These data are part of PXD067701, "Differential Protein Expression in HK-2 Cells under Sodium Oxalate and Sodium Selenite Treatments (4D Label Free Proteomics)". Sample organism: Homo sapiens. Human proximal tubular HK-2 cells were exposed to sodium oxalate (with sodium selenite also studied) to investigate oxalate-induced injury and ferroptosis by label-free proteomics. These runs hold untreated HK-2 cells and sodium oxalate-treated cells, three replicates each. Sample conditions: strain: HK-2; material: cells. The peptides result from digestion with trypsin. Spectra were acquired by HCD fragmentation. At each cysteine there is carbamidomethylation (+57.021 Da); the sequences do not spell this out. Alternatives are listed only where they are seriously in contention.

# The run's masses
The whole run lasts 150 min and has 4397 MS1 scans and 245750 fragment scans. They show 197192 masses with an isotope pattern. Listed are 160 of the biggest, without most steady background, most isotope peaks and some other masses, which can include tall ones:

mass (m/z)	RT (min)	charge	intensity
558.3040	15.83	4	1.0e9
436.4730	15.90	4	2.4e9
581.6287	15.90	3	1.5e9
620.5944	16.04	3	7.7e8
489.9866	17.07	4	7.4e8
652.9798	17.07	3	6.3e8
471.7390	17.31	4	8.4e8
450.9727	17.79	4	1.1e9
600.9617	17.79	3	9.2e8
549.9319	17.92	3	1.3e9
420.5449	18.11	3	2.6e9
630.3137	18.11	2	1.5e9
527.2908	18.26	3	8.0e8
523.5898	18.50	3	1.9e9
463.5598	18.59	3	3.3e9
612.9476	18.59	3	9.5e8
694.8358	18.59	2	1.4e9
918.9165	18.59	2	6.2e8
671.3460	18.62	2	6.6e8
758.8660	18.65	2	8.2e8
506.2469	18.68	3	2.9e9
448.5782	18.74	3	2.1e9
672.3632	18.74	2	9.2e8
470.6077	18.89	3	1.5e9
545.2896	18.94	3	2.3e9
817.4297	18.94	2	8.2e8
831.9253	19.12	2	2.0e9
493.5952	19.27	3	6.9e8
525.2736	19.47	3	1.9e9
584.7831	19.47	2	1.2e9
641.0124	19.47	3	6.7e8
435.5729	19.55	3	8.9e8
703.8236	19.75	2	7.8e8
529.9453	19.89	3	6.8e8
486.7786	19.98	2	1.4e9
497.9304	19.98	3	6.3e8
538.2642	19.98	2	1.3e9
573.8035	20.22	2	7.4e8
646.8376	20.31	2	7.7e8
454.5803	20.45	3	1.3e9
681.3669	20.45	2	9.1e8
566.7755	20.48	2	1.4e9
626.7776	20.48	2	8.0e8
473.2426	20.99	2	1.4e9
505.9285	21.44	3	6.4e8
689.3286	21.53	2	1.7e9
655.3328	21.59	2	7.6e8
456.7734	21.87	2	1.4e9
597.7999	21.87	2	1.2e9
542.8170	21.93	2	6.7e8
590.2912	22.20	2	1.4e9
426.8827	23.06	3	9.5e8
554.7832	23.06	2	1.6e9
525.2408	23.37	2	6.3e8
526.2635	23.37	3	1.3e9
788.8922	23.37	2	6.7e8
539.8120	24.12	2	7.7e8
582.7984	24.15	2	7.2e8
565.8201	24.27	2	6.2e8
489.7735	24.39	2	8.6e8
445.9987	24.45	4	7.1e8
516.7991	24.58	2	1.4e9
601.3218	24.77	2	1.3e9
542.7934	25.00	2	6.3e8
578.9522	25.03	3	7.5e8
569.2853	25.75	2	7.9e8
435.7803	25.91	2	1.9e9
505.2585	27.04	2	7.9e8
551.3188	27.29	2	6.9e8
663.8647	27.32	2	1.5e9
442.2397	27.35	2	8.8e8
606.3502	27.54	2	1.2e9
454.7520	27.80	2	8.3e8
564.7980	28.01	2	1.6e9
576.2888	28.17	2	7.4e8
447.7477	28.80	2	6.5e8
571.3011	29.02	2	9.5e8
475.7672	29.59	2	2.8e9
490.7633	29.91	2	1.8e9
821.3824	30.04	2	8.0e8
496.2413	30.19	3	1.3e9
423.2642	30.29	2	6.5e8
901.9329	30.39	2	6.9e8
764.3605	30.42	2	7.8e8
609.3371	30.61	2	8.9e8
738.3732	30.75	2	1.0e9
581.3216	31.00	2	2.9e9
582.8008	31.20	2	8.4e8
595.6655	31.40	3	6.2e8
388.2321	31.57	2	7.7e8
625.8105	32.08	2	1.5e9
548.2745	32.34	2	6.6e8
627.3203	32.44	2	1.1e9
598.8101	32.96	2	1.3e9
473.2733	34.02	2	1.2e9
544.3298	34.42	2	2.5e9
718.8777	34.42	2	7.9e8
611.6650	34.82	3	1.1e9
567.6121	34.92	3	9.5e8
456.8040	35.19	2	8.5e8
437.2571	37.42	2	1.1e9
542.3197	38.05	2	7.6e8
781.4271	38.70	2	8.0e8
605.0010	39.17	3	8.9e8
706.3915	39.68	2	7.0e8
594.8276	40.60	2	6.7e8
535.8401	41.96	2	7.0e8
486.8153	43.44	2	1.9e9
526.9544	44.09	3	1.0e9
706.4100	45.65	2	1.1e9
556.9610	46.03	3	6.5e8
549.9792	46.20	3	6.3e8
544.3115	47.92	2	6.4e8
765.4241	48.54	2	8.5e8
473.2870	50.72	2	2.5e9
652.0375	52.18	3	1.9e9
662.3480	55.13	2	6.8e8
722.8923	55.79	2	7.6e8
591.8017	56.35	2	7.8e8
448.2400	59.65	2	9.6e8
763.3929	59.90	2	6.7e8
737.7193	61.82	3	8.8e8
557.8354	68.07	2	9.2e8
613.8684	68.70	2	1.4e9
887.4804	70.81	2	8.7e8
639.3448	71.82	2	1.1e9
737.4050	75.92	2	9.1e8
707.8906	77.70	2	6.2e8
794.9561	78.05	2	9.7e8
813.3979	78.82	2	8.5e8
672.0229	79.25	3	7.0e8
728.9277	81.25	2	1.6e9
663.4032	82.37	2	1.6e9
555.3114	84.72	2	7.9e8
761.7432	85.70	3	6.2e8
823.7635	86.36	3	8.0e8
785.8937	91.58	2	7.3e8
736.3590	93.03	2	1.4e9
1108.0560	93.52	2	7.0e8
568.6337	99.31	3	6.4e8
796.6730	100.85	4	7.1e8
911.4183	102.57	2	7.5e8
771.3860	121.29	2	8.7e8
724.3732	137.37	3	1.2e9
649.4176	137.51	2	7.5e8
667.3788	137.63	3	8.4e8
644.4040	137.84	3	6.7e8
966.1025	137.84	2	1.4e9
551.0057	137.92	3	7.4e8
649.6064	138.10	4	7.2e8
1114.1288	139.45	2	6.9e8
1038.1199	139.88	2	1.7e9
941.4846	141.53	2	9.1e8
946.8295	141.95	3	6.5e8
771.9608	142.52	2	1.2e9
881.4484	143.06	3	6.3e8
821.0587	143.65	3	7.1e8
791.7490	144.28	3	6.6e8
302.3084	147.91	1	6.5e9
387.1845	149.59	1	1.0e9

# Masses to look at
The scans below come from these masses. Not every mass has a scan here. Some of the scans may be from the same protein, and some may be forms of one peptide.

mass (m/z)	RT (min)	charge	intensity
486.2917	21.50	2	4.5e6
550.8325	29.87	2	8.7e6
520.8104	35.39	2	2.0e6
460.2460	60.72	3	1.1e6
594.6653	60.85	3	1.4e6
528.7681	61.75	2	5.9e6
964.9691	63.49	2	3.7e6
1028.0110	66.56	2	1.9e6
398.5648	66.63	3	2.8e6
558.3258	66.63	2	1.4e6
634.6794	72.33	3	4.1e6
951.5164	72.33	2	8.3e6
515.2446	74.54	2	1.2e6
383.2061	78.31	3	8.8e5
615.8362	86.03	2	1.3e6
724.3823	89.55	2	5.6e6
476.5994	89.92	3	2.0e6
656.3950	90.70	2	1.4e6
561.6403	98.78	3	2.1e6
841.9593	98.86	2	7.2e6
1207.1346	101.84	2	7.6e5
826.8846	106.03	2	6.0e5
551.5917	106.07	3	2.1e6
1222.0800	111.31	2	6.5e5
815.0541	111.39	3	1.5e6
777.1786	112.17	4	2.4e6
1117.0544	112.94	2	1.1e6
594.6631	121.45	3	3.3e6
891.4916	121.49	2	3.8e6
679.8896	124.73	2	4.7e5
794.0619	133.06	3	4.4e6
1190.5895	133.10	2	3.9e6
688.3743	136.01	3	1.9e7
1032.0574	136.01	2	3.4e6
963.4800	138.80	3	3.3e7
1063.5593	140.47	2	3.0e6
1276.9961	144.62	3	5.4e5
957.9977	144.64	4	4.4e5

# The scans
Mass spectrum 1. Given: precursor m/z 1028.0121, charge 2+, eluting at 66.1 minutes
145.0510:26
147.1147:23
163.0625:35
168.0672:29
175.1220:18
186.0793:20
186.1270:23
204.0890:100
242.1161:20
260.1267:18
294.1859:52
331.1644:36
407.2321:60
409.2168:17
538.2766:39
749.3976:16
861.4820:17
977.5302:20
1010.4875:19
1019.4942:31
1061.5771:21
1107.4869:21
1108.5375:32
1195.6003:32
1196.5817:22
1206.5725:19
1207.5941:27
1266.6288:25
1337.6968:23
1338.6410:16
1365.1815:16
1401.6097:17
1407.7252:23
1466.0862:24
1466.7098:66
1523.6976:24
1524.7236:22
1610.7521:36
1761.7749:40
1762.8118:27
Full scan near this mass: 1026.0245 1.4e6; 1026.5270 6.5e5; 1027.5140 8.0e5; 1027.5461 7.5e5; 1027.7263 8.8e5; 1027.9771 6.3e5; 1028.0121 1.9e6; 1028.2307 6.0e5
What it could be: {"STAALSGEAASCSPIIMPYK picked at isotope +1": 0.90}
Fragment ions: 147.1147 (y1 +K); 407.2321 (y3 +PY); 538.2766 (y4 +M); 861.4820 (y7 +PII); 1108.5375 (y9 +CS); 1195.6003 (y10 +S); 1266.6288 (y11 +A); 1466.7098 (y13 +EA); 1523.6976 (y14 +G); 1610.7521 (y15 +S); 260.1267 (b3 +STA); 331.1644 (b4 +A); 242.1161 (b3-H2O)

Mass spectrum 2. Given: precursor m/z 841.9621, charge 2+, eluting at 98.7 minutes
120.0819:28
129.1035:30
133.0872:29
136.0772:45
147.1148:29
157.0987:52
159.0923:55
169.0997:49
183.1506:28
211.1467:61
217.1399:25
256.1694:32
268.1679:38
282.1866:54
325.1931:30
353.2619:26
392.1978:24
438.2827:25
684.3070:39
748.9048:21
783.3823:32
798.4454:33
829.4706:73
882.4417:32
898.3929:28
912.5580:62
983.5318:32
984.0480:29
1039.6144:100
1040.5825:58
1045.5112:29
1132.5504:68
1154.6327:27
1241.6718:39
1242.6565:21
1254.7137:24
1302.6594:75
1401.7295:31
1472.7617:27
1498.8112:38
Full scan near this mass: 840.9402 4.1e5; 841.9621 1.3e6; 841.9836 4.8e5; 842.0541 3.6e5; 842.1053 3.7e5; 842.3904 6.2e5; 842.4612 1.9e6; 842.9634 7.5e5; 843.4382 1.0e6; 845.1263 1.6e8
What it could be: {"LPAVGISYVVYENMK": 0.90}
From: Mitochondrial adenyl nucleotide antiporter SLC25A24 (SLC25A24, Q6NUK1)
Fragment ions: 147.1148 (y1 +K); 392.1978 (y3 +NM); 684.3070 (y5 +YE); 783.3823 (y6 +V); 882.4417 (y7 +V); 1045.5112 (y8 +Y); 1132.5504 (y9 +S); 1302.6594 (y11 +GI); 1401.7295 (y12 +V); 1472.7617 (y13 +A); 211.1467 (b2 +LP); 282.1866 (b3 +A); 438.2827 (b5 +VG); 129.1035 (y1-H2O); 183.1506 (a2); 268.1679 (PAV internal); 325.1931 (PAVG internal); 136.0772 (imm Y)

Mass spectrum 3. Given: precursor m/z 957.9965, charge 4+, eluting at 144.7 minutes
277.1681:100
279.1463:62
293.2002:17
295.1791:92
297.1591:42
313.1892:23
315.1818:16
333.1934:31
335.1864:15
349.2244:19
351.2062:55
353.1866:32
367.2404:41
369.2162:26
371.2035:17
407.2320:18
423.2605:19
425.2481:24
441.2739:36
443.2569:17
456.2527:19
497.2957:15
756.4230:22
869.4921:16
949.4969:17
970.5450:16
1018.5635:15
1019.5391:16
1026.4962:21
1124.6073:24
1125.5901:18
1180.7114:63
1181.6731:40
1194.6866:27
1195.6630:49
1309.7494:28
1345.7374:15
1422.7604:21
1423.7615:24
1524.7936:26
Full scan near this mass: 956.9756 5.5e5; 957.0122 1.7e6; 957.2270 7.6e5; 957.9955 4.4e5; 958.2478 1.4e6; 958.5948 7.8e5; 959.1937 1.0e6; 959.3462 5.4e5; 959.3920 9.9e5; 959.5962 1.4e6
What it could be: {"VLSLYNTINPEASASPCCVSQDLEPLTILYYIGK": 0.60}
From: Transforming growth factor beta-2 proprotein (TGFB2, P61812), if the peptide is right
Fragment ions: 756.4230 (y6); 970.5450 (y8 +TI); 1180.7114 (y10 +PL); 1309.7494 (y11 +E); 1018.5635 (b9)

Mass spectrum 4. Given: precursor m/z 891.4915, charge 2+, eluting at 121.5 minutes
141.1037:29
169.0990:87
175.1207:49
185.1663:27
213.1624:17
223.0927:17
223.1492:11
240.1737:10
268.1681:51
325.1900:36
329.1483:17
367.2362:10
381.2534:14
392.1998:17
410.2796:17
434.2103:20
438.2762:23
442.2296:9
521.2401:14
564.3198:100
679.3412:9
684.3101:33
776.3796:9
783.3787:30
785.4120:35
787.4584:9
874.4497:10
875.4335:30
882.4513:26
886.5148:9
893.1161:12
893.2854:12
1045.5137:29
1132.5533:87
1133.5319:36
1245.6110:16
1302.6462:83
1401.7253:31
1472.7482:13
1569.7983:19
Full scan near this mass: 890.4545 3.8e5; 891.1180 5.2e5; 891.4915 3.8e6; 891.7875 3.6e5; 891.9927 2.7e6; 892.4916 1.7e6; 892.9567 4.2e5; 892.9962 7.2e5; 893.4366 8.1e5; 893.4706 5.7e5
Against scan 2, this peptide measures about 99.06 Da heavier. Shared peaks include that scan's y5, y6, y7, y8, y9, y11, y12 and y13. Shifted by that mass: that scan's b3 to 381.2534 (b4 here).
What it could be: {"VLPAVGISYVVYENMK": 0.99}
From: Mitochondrial adenyl nucleotide antiporter SLC25A24 (SLC25A24, Q6NUK1)
Fragment ions: 392.1998 (y3 +NMK); 521.2401 (y4 +E); 684.3101 (y5 +Y); 783.3787 (y6 +V); 882.4513 (y7 +V); 1045.5137 (y8 +Y); 1132.5533 (y9 +S); 1302.6462 (y11 +GI); 1401.7253 (y12 +V); 1472.7482 (y13 +A); 1569.7983 (y14 +P); 785.4120 (y14(2+)); 213.1624 (b2 +VL); 381.2534 (b4 +PA); 185.1663 (a2); 141.1037 (PA-CO internal); 169.0990 (PA internal); 268.1681 (PAV internal); 325.1900 (PAVG internal); 438.2762 (PAVGI internal)

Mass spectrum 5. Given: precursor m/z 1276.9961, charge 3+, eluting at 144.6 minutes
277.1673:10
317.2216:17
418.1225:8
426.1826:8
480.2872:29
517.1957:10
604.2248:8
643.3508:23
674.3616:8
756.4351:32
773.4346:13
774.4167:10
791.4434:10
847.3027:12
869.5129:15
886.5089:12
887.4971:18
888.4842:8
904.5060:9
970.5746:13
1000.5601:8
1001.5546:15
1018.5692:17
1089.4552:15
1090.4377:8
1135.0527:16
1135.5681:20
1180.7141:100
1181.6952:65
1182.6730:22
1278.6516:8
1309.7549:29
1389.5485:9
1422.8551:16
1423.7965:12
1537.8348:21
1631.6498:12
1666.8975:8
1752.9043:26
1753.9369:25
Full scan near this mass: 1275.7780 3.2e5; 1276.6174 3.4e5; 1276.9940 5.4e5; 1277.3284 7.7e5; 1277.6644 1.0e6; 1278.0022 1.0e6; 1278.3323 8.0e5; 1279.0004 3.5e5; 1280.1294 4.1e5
What it could be: {"VLSLYNTINPEASASPCCVSQDLEPLTILYYIGK": 0.90}
From: Transforming growth factor beta-2 proprotein (TGFB2, P61812)
Fragment ions: 317.2216 (y3 +IGK); 480.2872 (y4 +Y); 643.3508 (y5 +Y); 756.4351 (y6 +L); 869.5129 (y7 +I); 970.5746 (y8 +T); 1180.7141 (y10 +PL); 1309.7549 (y11 +E); 1422.8551 (y12 +L); 1537.8348 (y13 +D); 1135.0527 (y19(2+)); 791.4434 (b7); 904.5060 (b8 +I); 1018.5692 (b9 +N); 773.4346 (b7-H2O); 774.4167 (b7-NH3); 886.5089 (b8-H2O); 887.4971 (b8-NH3); 1000.5601 (b9-H2O); 1001.5546 (b9-NH3); 418.1225 (PCC internal); 517.1957 (PCCV internal); 604.2248 (PCCVS internal)

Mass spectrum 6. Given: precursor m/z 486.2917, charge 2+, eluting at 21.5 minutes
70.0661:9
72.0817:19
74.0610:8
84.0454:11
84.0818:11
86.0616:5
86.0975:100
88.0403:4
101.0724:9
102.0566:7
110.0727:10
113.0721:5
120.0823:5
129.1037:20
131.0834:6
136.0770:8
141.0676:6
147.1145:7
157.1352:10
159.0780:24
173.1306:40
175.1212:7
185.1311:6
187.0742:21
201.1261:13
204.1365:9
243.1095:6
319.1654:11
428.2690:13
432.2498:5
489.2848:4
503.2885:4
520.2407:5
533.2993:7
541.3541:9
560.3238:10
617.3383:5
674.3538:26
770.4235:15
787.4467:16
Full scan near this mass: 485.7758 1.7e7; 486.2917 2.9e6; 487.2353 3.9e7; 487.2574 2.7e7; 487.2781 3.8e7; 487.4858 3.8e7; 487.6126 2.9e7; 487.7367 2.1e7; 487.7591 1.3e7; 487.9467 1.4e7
What it could be: {"LAGGIAGAVSR": 0.85}
From: Mitochondrial adenyl nucleotide antiporter SLC25A24 (SLC25A24, Q6NUK1)
Fragment ions: 175.1212 (y1 +R); 489.2848 (y5); 560.3238 (y6 +A); 787.4467 (y9 +GGI); 185.1311 (b2 +LA); 770.4235 (y9-NH3); 157.1352 (a2); 72.0817 (imm V); 86.0975 (imm L/I)

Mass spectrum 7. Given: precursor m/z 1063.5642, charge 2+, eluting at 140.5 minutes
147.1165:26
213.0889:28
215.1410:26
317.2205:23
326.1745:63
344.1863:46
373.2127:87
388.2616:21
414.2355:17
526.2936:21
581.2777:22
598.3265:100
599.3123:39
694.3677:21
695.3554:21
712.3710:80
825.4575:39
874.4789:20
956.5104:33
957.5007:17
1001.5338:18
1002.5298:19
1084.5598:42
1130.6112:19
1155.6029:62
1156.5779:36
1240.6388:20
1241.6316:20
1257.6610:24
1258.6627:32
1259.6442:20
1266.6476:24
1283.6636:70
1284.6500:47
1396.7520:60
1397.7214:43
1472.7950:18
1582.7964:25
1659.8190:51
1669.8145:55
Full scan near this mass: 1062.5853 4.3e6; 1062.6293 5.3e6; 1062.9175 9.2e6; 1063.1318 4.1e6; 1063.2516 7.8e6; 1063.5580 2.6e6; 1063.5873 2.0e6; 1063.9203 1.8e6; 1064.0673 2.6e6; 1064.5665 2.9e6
What it could be: {"ETLISWLQAQMLNPQPEK": 0.99}
From: Exportin-T (XPOT, O43592)
Fragment ions: 147.1165 (y1 +K); 373.2127 (y3 +PE); 598.3265 (y5 +PQ); 712.3710 (y6 +N); 825.4575 (y7 +L); 1084.5598 (y9 +QM); 1155.6029 (y10 +A); 1283.6636 (y11 +Q); 1396.7520 (y12 +L); 344.1863 (b3 +ETL); 694.3677 (y6-H2O); 213.0889 (b2-H2O); 326.1745 (b3-H2O); 526.2936 (b5-H2O); 1284.6500 (b11-NH3); 1397.7214 (b12-NH3); 215.1410 (TL internal)

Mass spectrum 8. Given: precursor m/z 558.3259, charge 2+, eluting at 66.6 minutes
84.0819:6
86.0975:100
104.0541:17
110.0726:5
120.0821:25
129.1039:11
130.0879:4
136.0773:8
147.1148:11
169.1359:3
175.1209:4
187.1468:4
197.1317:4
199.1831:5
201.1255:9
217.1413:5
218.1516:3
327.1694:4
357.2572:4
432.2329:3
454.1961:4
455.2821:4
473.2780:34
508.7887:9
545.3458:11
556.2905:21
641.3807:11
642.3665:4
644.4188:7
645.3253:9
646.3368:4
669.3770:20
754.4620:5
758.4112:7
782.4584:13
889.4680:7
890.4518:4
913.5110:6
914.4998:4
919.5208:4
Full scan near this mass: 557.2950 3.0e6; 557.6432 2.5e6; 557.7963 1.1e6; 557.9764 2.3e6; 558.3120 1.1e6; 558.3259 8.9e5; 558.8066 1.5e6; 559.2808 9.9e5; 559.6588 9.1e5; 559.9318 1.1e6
What it could be: {"VPACFLAPLK": 0.25}
From: Exportin-T (XPOT, O43592), if the peptide is right
Fragment ions: 147.1148 (y1 +K); 919.5208 (y8); 508.7887 (y9(2+) +P); 197.1317 (b2 +VP); 129.1039 (y1-H2O); 130.0879 (y1-NH3); 169.1359 (a2); 84.0819 (imm K-NH3); 86.0975 (imm L/I); 120.0821 (imm F)

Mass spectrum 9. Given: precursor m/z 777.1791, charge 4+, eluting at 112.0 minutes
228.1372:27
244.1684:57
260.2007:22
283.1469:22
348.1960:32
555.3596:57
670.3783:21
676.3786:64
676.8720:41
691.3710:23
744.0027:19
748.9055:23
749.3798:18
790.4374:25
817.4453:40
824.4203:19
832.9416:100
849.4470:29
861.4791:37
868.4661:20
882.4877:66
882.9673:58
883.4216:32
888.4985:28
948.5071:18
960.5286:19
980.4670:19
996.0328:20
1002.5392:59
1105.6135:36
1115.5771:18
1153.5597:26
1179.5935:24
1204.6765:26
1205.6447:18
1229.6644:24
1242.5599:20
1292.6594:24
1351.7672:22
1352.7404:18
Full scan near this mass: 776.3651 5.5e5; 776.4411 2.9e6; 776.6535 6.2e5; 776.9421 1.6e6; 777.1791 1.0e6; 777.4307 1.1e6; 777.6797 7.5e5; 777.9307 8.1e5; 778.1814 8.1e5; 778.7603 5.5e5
What it could be: {"APHLVGPHLGLETGNGGGVINLNAFDPTLPK": 0.90}
From: Oxaloacetate tautomerase FAHD2B, mitochondrial (FAHD2B, Q6P2I3) (or a close relative)
Fragment ions: 244.1684 (y2 +PK); 555.3596 (y5 +PTL); 670.3783 (y6 +D); 817.4453 (y7 +F); 888.4985 (y8 +A); 1002.5392 (y9 +N); 1229.6644 (y11 +NL); 832.9416 (b18(2+)); 882.4877 (b19(2+) +V); 996.0328 (b21(2+) +IN); 824.4203 (b18-NH3(2+))

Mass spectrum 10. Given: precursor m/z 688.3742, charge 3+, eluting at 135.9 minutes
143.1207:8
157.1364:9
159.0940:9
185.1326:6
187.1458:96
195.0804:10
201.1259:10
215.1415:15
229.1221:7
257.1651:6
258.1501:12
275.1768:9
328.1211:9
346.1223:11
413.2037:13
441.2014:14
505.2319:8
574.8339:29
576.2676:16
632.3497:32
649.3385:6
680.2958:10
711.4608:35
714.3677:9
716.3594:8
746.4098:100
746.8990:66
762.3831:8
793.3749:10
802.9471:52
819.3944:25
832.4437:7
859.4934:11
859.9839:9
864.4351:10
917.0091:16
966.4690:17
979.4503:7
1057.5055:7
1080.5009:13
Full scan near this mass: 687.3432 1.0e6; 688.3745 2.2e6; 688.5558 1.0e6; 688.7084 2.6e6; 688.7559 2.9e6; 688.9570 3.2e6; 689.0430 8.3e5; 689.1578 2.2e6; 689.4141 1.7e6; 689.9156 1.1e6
What it could be: {"ETDLLLDDSLVSIFGNRR": 0.90}
From: Peroxiredoxin-5, mitochondrial (PRDX5, P30044)
Fragment ions: 574.8339 (y10(2+)); 632.3497 (y11(2+) +D); 746.4098 (y13(2+) +LD); 802.9471 (y14(2+) +L); 859.4934 (y15(2+) +L); 917.0091 (y16(2+) +D); 346.1223 (b3 +ETD); 832.4437 (y7-NH3); 328.1211 (b3-H2O); 441.2014 (b4-H2O)

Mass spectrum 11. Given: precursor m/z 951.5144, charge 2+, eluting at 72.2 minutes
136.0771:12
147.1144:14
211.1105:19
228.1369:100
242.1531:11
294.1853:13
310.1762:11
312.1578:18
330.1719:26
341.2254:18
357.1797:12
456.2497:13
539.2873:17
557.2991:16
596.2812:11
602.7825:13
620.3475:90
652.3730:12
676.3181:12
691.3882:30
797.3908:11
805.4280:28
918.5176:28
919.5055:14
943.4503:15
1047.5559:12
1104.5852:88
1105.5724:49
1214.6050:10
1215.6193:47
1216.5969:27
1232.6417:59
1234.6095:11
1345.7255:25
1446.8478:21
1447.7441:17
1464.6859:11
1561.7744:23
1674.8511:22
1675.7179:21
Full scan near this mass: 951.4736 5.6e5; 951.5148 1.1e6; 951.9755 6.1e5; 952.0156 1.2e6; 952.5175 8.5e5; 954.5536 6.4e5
What it could be: {"VQLDTIQGELNAPTQFK": 0.99}
From: Nucleoporin p54 (NUP54, Q7Z3B4)
Fragment ions: 147.1144 (y1 +K); 294.1853 (y2 +F); 620.3475 (y5 +PTQ); 691.3882 (y6 +A); 805.4280 (y7 +N); 918.5176 (y8 +L); 1047.5559 (y9 +E); 1104.5852 (y10 +G); 1232.6417 (y11 +Q); 1345.7255 (y12 +I); 228.1369 (b2 +VQ); 341.2254 (b3 +L); 456.2497 (b4 +D); 557.2991 (b5 +T); 1215.6193 (y11-NH3); 211.1105 (b2-NH3); 539.2873 (b5-H2O); 652.3730 (b6-H2O); 242.1531 (QL internal); 312.1578 (LDT-H2O internal); 330.1719 (LDT internal); 357.1797 (QLD internal)

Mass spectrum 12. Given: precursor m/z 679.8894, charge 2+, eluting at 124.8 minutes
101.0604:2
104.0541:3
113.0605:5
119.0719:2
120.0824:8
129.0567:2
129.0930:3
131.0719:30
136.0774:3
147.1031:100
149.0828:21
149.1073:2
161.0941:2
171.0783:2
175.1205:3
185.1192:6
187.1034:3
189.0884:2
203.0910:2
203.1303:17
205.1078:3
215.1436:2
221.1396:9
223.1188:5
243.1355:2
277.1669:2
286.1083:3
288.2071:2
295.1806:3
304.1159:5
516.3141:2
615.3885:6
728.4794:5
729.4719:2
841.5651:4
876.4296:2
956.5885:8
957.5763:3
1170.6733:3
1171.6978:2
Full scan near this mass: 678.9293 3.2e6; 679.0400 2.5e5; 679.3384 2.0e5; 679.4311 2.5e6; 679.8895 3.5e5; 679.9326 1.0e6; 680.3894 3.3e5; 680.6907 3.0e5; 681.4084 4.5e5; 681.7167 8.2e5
What it could be: {"STDVDLIVEVLR": 0.99}
From: La-related protein 4B (LARP4B, Q92615)
Fragment ions: 175.1205 (y1 +R); 288.2071 (y2 +L); 516.3141 (y4 +EV); 615.3885 (y5 +V); 728.4794 (y6 +I); 841.5651 (y7 +L); 956.5885 (y8 +D); 1170.6733 (y10 +DV); 189.0884 (b2 +ST); 304.1159 (b3 +D); 171.0783 (b2-H2O); 286.1083 (b3-H2O); 161.0941 (a2)

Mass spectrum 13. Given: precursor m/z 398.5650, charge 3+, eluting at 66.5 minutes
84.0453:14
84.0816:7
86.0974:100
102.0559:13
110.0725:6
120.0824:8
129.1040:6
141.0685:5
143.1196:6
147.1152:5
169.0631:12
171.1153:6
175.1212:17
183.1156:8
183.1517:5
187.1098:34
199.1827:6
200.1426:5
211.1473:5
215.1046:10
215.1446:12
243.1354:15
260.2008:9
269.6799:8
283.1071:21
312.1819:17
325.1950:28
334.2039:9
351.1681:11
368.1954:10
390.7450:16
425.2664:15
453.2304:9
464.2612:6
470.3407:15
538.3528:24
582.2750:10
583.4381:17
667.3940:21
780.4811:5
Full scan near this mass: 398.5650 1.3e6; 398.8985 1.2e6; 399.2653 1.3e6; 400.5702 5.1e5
What it could be: {"EGNILELLHR": 0.99}
From: Condensin complex subunit 3 (NCAPG, Q9BPX3)
Fragment ions: 175.1212 (y1 +R); 312.1819 (y2 +H); 425.2664 (y3 +L); 538.3528 (y4 +L); 269.6799 (y4(2+)); 667.3940 (y5 +E); 334.2039 (y5(2+)); 780.4811 (y6 +L); 390.7450 (y6(2+)); 325.1950 (y5-H2O(2+)); 169.0631 (b2-H2O); 283.1071 (b3-H2O); 102.0559 (a1); 243.1354 (LE internal); 84.0453 (imm E-H2O); 86.0974 (imm L/I); 110.0725 (imm H)

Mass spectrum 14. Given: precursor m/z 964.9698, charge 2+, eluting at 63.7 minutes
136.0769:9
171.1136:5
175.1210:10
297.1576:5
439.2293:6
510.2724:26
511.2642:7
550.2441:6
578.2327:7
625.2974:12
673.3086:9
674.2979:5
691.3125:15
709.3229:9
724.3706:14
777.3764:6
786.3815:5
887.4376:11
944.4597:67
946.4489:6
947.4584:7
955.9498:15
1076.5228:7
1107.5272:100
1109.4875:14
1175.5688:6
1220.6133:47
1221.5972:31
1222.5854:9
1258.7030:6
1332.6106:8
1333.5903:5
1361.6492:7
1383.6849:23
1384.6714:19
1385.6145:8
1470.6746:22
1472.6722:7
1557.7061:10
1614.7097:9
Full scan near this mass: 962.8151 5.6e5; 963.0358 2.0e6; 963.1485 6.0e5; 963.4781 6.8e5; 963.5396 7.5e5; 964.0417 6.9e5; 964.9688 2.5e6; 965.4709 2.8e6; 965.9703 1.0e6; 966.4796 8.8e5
What it could be: {"IGGSGSSYIYGYVDATYR": 0.99}
From: Proteasome subunit beta type-6 (PSMB6, P28072)
Fragment ions: 175.1210 (y1 +R); 439.2293 (y3 +TY); 510.2724 (y4 +A); 625.2974 (y5 +D); 724.3706 (y6 +V); 887.4376 (y7 +Y); 944.4597 (y8 +G); 1107.5272 (y9 +Y); 1220.6133 (y10 +I); 1383.6849 (y11 +Y); 1470.6746 (y12 +S); 1557.7061 (y13 +S); 171.1136 (b2 +IG); 709.3229 (b8); 297.1576 (b4-H2O); 691.3125 (b8-H2O); 1472.6722 (b15-H2O); 955.9498 (precursor-H2O(2+)); 136.0769 (imm Y)

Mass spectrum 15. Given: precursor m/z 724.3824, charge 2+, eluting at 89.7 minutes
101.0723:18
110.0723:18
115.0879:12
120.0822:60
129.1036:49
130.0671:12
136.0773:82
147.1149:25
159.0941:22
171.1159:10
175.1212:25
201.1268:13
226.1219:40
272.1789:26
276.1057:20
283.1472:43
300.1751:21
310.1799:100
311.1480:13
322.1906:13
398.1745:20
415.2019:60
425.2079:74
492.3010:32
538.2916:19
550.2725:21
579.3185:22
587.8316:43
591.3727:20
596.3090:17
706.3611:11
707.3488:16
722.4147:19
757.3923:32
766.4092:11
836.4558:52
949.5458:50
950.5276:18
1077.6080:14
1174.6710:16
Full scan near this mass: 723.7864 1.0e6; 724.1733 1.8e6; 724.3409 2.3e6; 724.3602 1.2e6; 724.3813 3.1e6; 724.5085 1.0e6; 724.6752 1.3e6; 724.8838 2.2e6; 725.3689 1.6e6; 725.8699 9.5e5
What it could be: {"EGSPQLNMVGLFR": 0.99}
From: Mitochondrial adenyl nucleotide antiporter SLC25A24 (SLC25A24, Q6NUK1)
Fragment ions: 175.1212 (y1 +R); 322.1906 (y2 +F); 492.3010 (y4 +GL); 591.3727 (y5 +V); 722.4147 (y6 +M); 836.4558 (y7 +N); 949.5458 (y8 +L); 1077.6080 (y9 +Q); 1174.6710 (y10 +P); 587.8316 (y10(2+)); 579.3185 (y10-NH3(2+)); 101.0723 (imm Q); 120.0822 (imm F)

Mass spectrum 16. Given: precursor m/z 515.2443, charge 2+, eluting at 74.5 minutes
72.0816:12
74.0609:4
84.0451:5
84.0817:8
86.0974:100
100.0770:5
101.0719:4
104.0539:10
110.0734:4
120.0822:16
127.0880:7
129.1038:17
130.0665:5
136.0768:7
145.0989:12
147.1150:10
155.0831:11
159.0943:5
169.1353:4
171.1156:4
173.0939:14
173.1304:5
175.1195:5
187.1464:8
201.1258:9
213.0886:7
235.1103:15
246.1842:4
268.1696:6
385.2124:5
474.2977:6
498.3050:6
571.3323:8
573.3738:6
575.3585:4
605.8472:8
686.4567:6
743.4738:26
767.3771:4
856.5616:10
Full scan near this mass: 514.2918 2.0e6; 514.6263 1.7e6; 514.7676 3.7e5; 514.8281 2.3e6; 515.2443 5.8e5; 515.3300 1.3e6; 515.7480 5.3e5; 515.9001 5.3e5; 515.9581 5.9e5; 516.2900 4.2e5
What it could be: {"DFTAFWDK": 0.45}
From: ATP-binding cassette sub-family C member 4 (ABCC4, O15439), if the peptide is right
Fragment ions: 147.1150 (y1 +K); 767.3771 (y6); 129.1038 (y1-H2O); 235.1103 (a2); 74.0609 (imm T); 84.0817 (imm K-NH3); 120.0822 (imm F); 159.0943 (imm W)

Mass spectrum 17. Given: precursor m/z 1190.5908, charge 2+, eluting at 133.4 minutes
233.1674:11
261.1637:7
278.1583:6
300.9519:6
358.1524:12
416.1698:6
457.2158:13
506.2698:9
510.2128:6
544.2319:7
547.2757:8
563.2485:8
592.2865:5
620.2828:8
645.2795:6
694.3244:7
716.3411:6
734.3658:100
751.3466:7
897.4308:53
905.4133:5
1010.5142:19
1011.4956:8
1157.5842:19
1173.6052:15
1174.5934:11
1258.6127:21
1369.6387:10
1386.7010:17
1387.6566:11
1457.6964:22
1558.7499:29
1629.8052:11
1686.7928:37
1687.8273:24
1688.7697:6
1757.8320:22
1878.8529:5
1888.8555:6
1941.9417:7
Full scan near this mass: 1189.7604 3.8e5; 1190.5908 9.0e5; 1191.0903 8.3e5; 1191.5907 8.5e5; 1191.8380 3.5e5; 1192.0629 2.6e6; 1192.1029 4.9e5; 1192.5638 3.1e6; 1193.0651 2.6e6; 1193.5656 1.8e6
What it could be: {"FISGSMAGATAQTFIYPMEVMK": 0.99}
From: Mitochondrial adenyl nucleotide antiporter SLC25A24 (SLC25A24, Q6NUK1)
Fragment ions: 278.1583 (y2 +MK); 506.2698 (y4 +EV); 734.3658 (y6 +PM); 897.4308 (y7 +Y); 1010.5142 (y8 +I); 1157.5842 (y9 +F); 1258.6127 (y10 +T); 1386.7010 (y11 +Q); 1457.6964 (y12 +A); 1558.7499 (y13 +T); 1629.8052 (y14 +A); 1686.7928 (y15 +G); 1757.8320 (y16 +A); 261.1637 (b2 +FI); 694.3244 (b7); 751.3466 (b8 +G); 620.2828 (y5-NH3); 716.3411 (y6-H2O); 1369.6387 (y11-NH3); 905.4133 (b10-H2O); 233.1674 (a2); 457.2158 (PMEV internal)

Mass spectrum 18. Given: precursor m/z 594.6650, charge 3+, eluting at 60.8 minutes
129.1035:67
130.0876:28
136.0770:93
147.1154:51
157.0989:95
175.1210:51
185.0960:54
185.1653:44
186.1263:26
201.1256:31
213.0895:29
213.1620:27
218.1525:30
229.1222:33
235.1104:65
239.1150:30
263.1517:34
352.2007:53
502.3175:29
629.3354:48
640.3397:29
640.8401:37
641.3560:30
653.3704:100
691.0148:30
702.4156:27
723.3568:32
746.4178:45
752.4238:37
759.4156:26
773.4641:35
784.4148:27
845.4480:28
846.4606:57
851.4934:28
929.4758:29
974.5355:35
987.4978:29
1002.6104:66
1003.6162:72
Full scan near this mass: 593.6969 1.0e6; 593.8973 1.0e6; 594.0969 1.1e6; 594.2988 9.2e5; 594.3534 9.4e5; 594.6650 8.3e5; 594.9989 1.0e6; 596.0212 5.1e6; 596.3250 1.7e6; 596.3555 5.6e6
What it could be: {"THLPGFVEQAEALK(+43.01)AK": 0.40}
From: Peroxiredoxin-5, mitochondrial (PRDX5, P30044), if the peptide is right
Fragment ions: 147.1154 (y1 +K); 218.1525 (y2 +A); 702.4156 (y6); 773.4641 (y7 +A); 239.1150 (b2 +TH); 352.2007 (b3 +L); 752.4238 (b7); 129.1035 (y1-H2O); 130.0876 (y1-NH3); 201.1256 (y2-NH3)

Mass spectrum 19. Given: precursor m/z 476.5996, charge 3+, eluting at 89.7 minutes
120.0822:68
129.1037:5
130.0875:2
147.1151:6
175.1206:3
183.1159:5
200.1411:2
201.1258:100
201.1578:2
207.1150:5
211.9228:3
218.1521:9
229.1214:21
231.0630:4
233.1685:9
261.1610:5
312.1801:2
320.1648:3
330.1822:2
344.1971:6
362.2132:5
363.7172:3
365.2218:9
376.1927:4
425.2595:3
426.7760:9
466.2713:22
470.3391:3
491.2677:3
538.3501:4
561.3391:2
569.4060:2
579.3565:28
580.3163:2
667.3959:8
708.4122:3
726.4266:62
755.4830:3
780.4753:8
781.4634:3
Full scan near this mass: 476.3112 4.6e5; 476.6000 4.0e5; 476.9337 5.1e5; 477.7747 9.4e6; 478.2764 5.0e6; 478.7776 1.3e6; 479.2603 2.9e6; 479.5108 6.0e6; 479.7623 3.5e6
Relative to scan 13, this peptide measures about 234.10 Da heavier. Shared peaks include that scan's y1, y2, y3, y4, y5 and y6.
What it could be: {"FSEGNILELLHR": 0.99}
From: Condensin complex subunit 3 (NCAPG, Q9BPX3)
Fragment ions: 175.1206 (y1 +R); 312.1801 (y2 +H); 425.2595 (y3 +L); 538.3501 (y4 +L); 667.3959 (y5 +E); 780.4753 (y6 +L); 261.1610 (y4-NH3(2+)); 207.1150 (a2); 120.0822 (imm F)

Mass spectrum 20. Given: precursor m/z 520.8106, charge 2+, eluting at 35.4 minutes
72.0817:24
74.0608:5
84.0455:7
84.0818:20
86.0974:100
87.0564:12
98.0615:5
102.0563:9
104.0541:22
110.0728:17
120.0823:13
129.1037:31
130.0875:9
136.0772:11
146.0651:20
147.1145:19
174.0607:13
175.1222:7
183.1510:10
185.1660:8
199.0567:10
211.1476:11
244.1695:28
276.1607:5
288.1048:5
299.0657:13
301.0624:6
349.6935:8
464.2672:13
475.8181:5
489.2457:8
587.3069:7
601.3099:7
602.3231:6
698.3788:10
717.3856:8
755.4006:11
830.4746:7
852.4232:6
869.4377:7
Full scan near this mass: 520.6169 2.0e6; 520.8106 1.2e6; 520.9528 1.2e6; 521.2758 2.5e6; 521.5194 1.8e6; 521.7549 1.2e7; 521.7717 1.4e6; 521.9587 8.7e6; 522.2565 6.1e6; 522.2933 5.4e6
What it could be: {"LPLVQVDEK": 0.99}
From: La-related protein 4B (LARP4B, Q92615)
Fragment ions: 147.1145 (y1 +K); 276.1607 (y2 +E); 717.3856 (y6); 830.4746 (y7 +L); 464.2672 (y8(2+) +P); 211.1476 (b2 +LP); 129.1037 (y1-H2O); 130.0875 (y1-NH3); 183.1510 (a2); 72.0817 (imm V); 84.0455 (imm E-H2O); 84.0818 (imm K-NH3); 86.0974 (imm L/I); 102.0563 (imm E)

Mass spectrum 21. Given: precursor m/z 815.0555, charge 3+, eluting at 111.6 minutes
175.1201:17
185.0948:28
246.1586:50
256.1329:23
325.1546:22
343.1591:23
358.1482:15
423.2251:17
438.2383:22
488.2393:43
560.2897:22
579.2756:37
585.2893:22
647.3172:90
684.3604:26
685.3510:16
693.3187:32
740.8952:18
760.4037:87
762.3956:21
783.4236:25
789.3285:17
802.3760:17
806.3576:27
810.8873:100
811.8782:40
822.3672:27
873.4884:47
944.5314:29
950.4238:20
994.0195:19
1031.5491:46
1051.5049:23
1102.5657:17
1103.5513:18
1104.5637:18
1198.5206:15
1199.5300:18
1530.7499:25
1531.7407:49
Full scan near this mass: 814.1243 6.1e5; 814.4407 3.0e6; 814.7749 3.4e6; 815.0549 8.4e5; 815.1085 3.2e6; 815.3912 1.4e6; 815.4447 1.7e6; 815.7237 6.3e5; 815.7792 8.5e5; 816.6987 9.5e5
What it could be: {"GYFNNNIPPVEFTQENPFCR": 0.90}
From: Nucleoporin p54 (NUP54, Q7Z3B4)
Fragment ions: 175.1201 (y1 +R); 579.2756 (y4 +PFC); 693.3187 (y5 +N); 822.3672 (y6 +E); 950.4238 (y7 +Q); 810.8873 (y13(2+)); 802.3760 (y13-NH3(2+)); 806.3576 (b7-NH3); 423.2251 (PPVE internal)
Likely interfering peptide: SPASIEVVKPMEAASAILSQADAR (3+, m/z 814.44): 185.0948 (b2); 246.1586 (y2); 256.1329 (b3); 585.2893 (b6); 647.3172 (y6); 684.3604 (b7); 760.4037 (y7); 873.4884 (y8)

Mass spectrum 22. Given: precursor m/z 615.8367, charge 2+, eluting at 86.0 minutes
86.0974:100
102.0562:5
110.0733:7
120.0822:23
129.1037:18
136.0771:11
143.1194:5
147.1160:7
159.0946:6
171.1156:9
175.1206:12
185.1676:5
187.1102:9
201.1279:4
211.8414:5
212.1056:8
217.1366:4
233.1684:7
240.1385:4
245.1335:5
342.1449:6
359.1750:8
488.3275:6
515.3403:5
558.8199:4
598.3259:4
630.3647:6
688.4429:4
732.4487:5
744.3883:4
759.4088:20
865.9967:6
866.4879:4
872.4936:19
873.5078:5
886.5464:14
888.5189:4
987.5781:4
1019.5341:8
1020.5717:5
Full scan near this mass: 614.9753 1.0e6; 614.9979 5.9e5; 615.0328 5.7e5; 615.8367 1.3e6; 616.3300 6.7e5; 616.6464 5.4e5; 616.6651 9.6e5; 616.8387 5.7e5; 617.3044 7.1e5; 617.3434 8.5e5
What it could be: {"NPFIEDILNR": 0.99}
From: Exportin-T (XPOT, O43592)
Fragment ions: 175.1206 (y1 +R); 515.3403 (y4 +ILN); 630.3647 (y5 +D); 759.4088 (y6 +E); 872.4936 (y7 +I); 212.1056 (b2 +NP); 359.1750 (b3 +F); 342.1449 (b3-NH3); 217.1366 (PF-CO internal); 245.1335 (PF internal); 86.0974 (imm L/I); 102.0562 (imm E); 120.0822 (imm F)

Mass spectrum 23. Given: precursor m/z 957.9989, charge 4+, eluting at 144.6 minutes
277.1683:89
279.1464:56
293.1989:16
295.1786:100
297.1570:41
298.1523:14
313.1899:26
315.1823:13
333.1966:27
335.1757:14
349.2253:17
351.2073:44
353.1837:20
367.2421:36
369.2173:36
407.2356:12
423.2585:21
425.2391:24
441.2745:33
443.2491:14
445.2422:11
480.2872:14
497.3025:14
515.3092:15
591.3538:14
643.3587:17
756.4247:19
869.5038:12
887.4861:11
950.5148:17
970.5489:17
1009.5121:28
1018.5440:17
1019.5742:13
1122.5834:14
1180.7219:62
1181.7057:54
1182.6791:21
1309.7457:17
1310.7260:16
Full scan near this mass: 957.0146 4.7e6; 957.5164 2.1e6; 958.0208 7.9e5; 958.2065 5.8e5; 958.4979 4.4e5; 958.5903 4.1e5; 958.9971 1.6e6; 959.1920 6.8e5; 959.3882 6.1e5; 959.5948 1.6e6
The same neutral mass as scan 5, in a different charge state and at about the same time. Recurring here: scan 5's y4, y6, y7 and y11.
What it could be: {"VLSLYNTINPEASASPCCVSQDLEPLTILYYIGK": 0.60}
From: Transforming growth factor beta-2 proprotein (TGFB2, P61812), if the peptide is right
Fragment ions: 480.2872 (y4); 756.4247 (y6 +LY); 869.5038 (y7 +I); 970.5489 (y8 +T); 1309.7457 (y11 +EPL); 1018.5440 (b9); 887.4861 (b8-NH3)

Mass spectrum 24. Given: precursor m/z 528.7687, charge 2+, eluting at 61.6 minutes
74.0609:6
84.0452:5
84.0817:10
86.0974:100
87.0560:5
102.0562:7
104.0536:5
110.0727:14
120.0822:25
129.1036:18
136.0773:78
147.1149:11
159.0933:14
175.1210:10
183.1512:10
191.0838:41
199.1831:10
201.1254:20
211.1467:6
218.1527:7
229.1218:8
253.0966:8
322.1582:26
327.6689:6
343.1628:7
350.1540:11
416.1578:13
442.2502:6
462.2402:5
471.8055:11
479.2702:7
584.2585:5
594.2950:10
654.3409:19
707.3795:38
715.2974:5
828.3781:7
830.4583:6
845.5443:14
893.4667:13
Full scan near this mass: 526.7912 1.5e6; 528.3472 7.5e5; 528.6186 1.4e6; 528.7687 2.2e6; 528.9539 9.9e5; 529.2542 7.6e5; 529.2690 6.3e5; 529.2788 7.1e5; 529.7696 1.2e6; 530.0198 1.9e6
What it could be: {"YWLDNFAK": 0.99}
From: Mitochondrial adenyl nucleotide antiporter SLC25A24 (SLC25A24, Q6NUK1)
Fragment ions: 147.1149 (y1 +K); 218.1527 (y2 +A); 479.2702 (y4 +NF); 594.2950 (y5 +D); 707.3795 (y6 +L); 893.4667 (y7 +W); 350.1540 (b2 +YW); 129.1036 (y1-H2O); 201.1254 (y2-NH3); 462.2402 (y4-NH3); 322.1582 (a2); 229.1218 (LD internal); 343.1628 (LDN internal); 84.0817 (imm K-NH3); 86.0974 (imm L/I); 87.0560 (imm N); 120.0822 (imm F); 136.0773 (imm Y); 159.0933 (imm W)

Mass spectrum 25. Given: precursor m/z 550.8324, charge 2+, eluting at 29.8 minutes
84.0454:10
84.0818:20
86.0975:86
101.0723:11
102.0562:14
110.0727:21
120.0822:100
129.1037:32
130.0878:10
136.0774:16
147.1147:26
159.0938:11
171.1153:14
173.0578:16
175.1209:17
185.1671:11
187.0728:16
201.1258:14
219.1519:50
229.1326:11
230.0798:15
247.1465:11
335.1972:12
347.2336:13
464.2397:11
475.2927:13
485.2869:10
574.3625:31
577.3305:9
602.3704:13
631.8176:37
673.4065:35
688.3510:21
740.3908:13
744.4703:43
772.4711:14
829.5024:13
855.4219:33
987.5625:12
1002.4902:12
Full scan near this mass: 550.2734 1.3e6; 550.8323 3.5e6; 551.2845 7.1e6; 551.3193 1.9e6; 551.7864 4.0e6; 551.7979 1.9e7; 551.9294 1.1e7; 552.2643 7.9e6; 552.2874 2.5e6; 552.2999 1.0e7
What it could be: {"LGTGVATNLVR": 0.99}
From: Lysophosphatidylserine lipase ABHD12 (ABHD12, Q8N2K0)
Fragment ions: 175.1209 (y1 +R); 602.3704 (y5); 673.4065 (y6 +A); 772.4711 (y7 +V); 829.5024 (y8 +G); 987.5625 (y10 +GT); 171.1153 (b2 +LG); 485.2869 (y10-H2O(2+)); 86.0975 (imm L/I)

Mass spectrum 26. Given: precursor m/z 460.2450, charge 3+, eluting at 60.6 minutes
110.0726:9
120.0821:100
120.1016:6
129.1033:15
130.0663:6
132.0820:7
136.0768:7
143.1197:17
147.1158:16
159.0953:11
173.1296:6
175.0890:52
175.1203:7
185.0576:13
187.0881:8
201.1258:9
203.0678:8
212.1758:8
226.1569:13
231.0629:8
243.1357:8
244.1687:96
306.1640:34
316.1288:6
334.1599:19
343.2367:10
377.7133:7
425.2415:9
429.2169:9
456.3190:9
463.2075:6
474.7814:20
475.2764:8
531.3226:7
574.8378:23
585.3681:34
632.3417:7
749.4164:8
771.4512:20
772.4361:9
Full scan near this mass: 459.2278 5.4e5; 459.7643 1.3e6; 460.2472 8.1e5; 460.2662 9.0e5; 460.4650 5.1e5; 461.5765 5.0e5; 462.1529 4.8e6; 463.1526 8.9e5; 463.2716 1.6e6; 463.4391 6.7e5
What it could be: {"DDSLVSIFGNRR": 0.99}
From: Peroxiredoxin-5, mitochondrial (PRDX5, P30044)
Fragment ions: 175.1203 (y1 +R); 425.2415 (y7(2+)); 474.7814 (y8(2+) +V); 531.3226 (y9(2+) +L); 574.8378 (y10(2+) +S); 632.3417 (y11(2+) +D); 231.0629 (b2 +DD); 243.1357 (y4-NH3(2+)); 203.0678 (a2); 120.0821 (imm F)

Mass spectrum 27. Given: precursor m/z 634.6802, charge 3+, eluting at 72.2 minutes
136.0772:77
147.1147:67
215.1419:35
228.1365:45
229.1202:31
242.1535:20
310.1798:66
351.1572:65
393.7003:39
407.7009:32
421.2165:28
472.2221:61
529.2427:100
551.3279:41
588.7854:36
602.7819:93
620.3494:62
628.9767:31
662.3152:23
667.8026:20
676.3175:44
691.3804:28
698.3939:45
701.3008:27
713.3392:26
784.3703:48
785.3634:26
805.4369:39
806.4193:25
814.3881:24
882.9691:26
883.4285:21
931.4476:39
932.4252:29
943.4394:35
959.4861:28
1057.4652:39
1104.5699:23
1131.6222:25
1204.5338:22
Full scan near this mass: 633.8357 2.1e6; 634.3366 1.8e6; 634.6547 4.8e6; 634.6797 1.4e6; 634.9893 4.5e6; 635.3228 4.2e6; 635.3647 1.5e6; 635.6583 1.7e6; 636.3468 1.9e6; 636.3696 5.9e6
The same neutral mass as scan 11, in a different charge state and at about the same time. Recurring here: scan 11's b2, y1, y5, y6, y7 and y10.
What it could be: {"VQLDTIQGELNAPTQFK": 0.90}
From: Nucleoporin p54 (NUP54, Q7Z3B4)
Fragment ions: 147.1147 (y1 +K); 620.3494 (y5); 691.3804 (y6 +A); 805.4369 (y7 +N); 1104.5699 (y10 +GEL); 228.1365 (b2 +VQ)

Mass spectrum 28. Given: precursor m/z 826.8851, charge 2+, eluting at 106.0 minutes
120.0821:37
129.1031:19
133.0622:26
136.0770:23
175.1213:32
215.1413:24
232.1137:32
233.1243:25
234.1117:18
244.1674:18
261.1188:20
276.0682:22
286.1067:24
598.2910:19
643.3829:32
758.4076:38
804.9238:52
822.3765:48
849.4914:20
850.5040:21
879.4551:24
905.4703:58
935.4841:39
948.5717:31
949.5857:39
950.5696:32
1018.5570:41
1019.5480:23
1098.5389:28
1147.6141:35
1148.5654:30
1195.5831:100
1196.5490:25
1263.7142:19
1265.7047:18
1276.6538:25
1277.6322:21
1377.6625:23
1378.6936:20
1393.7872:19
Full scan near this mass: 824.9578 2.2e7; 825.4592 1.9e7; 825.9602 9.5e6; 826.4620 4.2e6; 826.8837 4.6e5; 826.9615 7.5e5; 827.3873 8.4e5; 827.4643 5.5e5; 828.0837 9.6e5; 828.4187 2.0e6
What it could be: {"DCTEELFDFLHAR": 0.99}
From: Cytochrome b-c1 complex subunit 6, mitochondrial (UQCRH, P07919)
Fragment ions: 175.1213 (y1 +R); 643.3829 (y5); 758.4076 (y6 +D); 905.4703 (y7 +F); 1018.5570 (y8 +L); 1147.6141 (y9 +E); 1276.6538 (y10 +E); 276.0682 (b2 +DC); 120.0821 (imm F)

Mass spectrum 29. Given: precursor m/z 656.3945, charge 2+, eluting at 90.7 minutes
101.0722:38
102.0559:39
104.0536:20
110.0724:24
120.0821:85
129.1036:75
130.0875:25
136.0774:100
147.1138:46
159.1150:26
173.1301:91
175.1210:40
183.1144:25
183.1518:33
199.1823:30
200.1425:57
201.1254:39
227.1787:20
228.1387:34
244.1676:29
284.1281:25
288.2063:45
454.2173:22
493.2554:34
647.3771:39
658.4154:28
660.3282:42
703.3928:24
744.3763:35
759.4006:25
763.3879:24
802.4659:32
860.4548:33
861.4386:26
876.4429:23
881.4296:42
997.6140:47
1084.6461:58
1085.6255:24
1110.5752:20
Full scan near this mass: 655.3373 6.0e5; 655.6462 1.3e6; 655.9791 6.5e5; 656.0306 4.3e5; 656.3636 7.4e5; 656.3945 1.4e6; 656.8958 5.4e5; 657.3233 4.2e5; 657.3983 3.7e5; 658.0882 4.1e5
What it could be: {"QVSPELLLASVR": 0.60}
From: Exportin-T (XPOT, O43592), if the peptide is right
Fragment ions: 175.1210 (y1 +R); 997.6140 (y9); 1084.6461 (y10 +S); 228.1387 (b2 +QV); 101.0722 (a1); 200.1425 (a2); 102.0559 (imm E)

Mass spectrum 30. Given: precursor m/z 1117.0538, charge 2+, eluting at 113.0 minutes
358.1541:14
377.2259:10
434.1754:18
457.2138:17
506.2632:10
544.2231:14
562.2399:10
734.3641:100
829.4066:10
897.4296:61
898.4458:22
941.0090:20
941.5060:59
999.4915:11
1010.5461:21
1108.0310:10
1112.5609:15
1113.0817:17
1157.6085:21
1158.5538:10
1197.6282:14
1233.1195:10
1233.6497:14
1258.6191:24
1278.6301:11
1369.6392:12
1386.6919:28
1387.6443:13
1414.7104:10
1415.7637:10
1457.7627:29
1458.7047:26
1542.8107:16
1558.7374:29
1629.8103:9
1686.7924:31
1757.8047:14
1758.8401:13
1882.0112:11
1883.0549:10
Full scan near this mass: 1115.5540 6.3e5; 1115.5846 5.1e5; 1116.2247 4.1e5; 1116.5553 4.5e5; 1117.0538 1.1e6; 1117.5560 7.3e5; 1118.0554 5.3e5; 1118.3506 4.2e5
Against scan 17, this peptide measures about 147.07 Da lighter. Shared peaks include that scan's y4, y6, y7, y10, y11, y13, y14 and y15.
What it could be: {"ISGSMAGATAQTFIYPMEVMK": 0.90}
From: Mitochondrial adenyl nucleotide antiporter SLC25A24 (SLC25A24, Q6NUK1)
Fragment ions: 377.2259 (y3 +VMK); 506.2632 (y4 +E); 734.3641 (y6 +PM); 897.4296 (y7 +Y); 1258.6191 (y10 +TFI); 1386.6919 (y11 +Q); 1558.7374 (y13 +TA); 1629.8103 (y14 +A); 1686.7924 (y15 +G); 1369.6392 (y11-NH3); 829.4066 (b10-H2O); 1108.0310 (precursor-H2O(2+)); 457.2138 (PMEV internal)

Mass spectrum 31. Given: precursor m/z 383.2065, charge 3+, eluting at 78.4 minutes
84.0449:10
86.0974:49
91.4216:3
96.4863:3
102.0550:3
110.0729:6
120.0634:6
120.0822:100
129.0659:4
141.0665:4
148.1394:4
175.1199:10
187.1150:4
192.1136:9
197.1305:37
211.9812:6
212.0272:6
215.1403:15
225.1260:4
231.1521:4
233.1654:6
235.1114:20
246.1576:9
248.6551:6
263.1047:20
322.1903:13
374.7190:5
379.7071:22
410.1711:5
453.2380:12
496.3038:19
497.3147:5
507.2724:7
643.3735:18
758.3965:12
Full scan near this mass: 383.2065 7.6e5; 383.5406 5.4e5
Against scan 28, the neutral mass is about 505.16 Da lighter. Shared peaks include that scan's y1, y5 and y6.
What it could be: {"ELFDFLHAR": 0.99}
From: Cytochrome b-c1 complex subunit 6, mitochondrial (UQCRH, P07919)
Fragment ions: 175.1199 (y1 +R); 246.1576 (y2 +A); 192.1136 (y3(2+) +H); 496.3038 (y4 +L); 248.6551 (y4(2+)); 643.3735 (y5 +F); 322.1903 (y5(2+)); 758.3965 (y6 +D); 379.7071 (y6(2+)); 453.2380 (y7(2+) +F); 225.1260 (b2-H2O); 102.0550 (a1); 215.1403 (a2); 235.1114 (FD-CO internal); 263.1047 (FD internal); 410.1711 (FDF internal); 84.0449 (imm E-H2O); 86.0974 (imm L/I); 110.0729 (imm H); 120.0822 (imm F)

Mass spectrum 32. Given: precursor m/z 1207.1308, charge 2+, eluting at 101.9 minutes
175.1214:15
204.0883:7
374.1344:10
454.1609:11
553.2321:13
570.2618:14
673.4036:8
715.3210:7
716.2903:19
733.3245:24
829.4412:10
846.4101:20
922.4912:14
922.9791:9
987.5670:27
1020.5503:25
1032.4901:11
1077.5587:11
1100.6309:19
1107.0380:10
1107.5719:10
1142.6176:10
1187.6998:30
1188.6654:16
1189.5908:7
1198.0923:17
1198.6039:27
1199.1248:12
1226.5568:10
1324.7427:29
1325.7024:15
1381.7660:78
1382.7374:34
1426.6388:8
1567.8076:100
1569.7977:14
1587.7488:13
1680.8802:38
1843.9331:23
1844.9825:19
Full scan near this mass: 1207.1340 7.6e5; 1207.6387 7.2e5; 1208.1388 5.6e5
Against scan 25, this peptide measures about 1312.60 Da heavier. Shared peaks include scan 25's y1, y6 and y10.
What it could be: {"SGDNPVYIWGHSLGTGVATNLVR": 0.99}
From: Lysophosphatidylserine lipase ABHD12 (ABHD12, Q8N2K0)
Fragment ions: 175.1214 (y1 +R); 673.4036 (y6); 987.5670 (y10); 1100.6309 (y11 +L); 1187.6998 (y12 +S); 1324.7427 (y13 +H); 1381.7660 (y14 +G); 1567.8076 (y15 +W); 922.4912 (y17(2+) +YI); 1020.5503 (y19(2+) +PV); 1077.5587 (y20(2+) +N); 374.1344 (b4); 570.2618 (b6 +PV); 733.3245 (b7 +Y); 846.4101 (b8 +I); 1032.4901 (b9 +W); 1226.5568 (b11 +GH); 454.1609 (b5-NH3); 553.2321 (b6-NH3); 715.3210 (b7-H2O); 716.2903 (b7-NH3); 1198.0923 (precursor-H2O(2+)); 1198.6039 (precursor-NH3(2+))

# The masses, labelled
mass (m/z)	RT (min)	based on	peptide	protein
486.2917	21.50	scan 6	LAGGIAGAVSR	SLC25A24
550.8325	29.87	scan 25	LGTGVATNLVR	ABHD12
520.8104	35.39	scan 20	LPLVQVDEK	LARP4B
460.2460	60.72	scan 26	DDSLVSIFGNRR	PRDX5
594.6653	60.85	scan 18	THLPGFVEQAEALK(+43.01)AK (only a guess)	PRDX5, if the peptide is right
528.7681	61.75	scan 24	YWLDNFAK	SLC25A24
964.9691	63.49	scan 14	IGGSGSSYIYGYVDATYR	PSMB6
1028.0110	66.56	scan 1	STAALSGEAASCSPIIMPYK picked at isotope +1	-
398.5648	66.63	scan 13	EGNILELLHR	NCAPG
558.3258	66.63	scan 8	VPACFLAPLK (only a guess)	XPOT, if the peptide is right
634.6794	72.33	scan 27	VQLDTIQGELNAPTQFK	NUP54
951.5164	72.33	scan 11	VQLDTIQGELNAPTQFK	NUP54
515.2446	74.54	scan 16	DFTAFWDK (only a guess)	ABCC4, if the peptide is right
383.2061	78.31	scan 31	ELFDFLHAR	UQCRH
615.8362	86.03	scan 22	NPFIEDILNR	XPOT
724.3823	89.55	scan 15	EGSPQLNMVGLFR	SLC25A24
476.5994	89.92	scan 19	FSEGNILELLHR	NCAPG
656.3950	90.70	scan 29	QVSPELLLASVR (uncertain)	XPOT, if the peptide is right
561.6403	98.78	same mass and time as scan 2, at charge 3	LPAVGISYVVYENMK	SLC25A24
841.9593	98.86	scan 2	LPAVGISYVVYENMK	SLC25A24
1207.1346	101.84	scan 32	SGDNPVYIWGHSLGTGVATNLVR	ABHD12
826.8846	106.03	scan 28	DCTEELFDFLHAR	UQCRH
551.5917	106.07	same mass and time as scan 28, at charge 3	DCTEELFDFLHAR	UQCRH
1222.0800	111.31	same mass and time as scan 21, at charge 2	GYFNNNIPPVEFTQENPFCR	NUP54
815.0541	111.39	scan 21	GYFNNNIPPVEFTQENPFCR	NUP54
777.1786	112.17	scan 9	APHLVGPHLGLETGNGGGVINLNAFDPTLPK	FAHD2B (or a close relative)
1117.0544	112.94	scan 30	ISGSMAGATAQTFIYPMEVMK	SLC25A24
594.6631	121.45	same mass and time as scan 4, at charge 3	VLPAVGISYVVYENMK	SLC25A24
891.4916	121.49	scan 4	VLPAVGISYVVYENMK	SLC25A24
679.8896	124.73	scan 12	STDVDLIVEVLR	LARP4B
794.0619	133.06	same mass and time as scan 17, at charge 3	FISGSMAGATAQTFIYPMEVMK	SLC25A24
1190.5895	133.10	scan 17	FISGSMAGATAQTFIYPMEVMK	SLC25A24
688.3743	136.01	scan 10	ETDLLLDDSLVSIFGNRR	PRDX5
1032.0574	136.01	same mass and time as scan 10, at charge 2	ETDLLLDDSLVSIFGNRR	PRDX5
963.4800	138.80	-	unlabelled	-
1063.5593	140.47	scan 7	ETLISWLQAQMLNPQPEK	XPOT
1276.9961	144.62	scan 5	VLSLYNTINPEASASPCCVSQDLEPLTILYYIGK	TGFB2
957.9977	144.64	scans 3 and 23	VLSLYNTINPEASASPCCVSQDLEPLTILYYIGK (uncertain)	TGFB2, if the peptide is right

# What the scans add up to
- Scans 2, 4, 6, 15, 17, 24 and 30: 7 peptides of Mitochondrial adenyl nucleotide antiporter SLC25A24 (SLC25A24, Q6NUK1). These scans cover residues 199-209, 292-313, 371-378, 420-432 and 454-469 of its 477 residues.
- Scans 7 and 22: 2 peptides of Exportin-T (XPOT, O43592). These scans cover residues 81-98 and 560-569 of its 962 residues. Scans 8 and 29 may belong here too.
- Scans 10 and 26: 2 peptides of Peroxiredoxin-5, mitochondrial (PRDX5, P30044). These scans cover residues 160-177 of its 214 residues. Scan 18 may belong here too.
- Scans 11, 21 and 27: 2 peptides of Nucleoporin p54 (NUP54, Q7Z3B4). These scans cover residues 153-172 and 412-428 of its 507 residues.
- Scans 12 and 20: 2 peptides of La-related protein 4B (LARP4B, Q92615). These scans cover residues 204-215 and 217-225 of its 738 residues.
- Scans 13 and 19: 2 peptides of Condensin complex subunit 3 (NCAPG, Q9BPX3). These scans cover residues 276-287 of its 1015 residues.
- Scans 25 and 32: 2 peptides of Lysophosphatidylserine lipase ABHD12 (ABHD12, Q8N2K0). These scans cover residues 235-257 of its 398 residues.
- Scans 28 and 31: 2 peptides of Cytochrome b-c1 complex subunit 6, mitochondrial (UQCRH, P07919). These scans cover residues 66-78 of its 91 residues.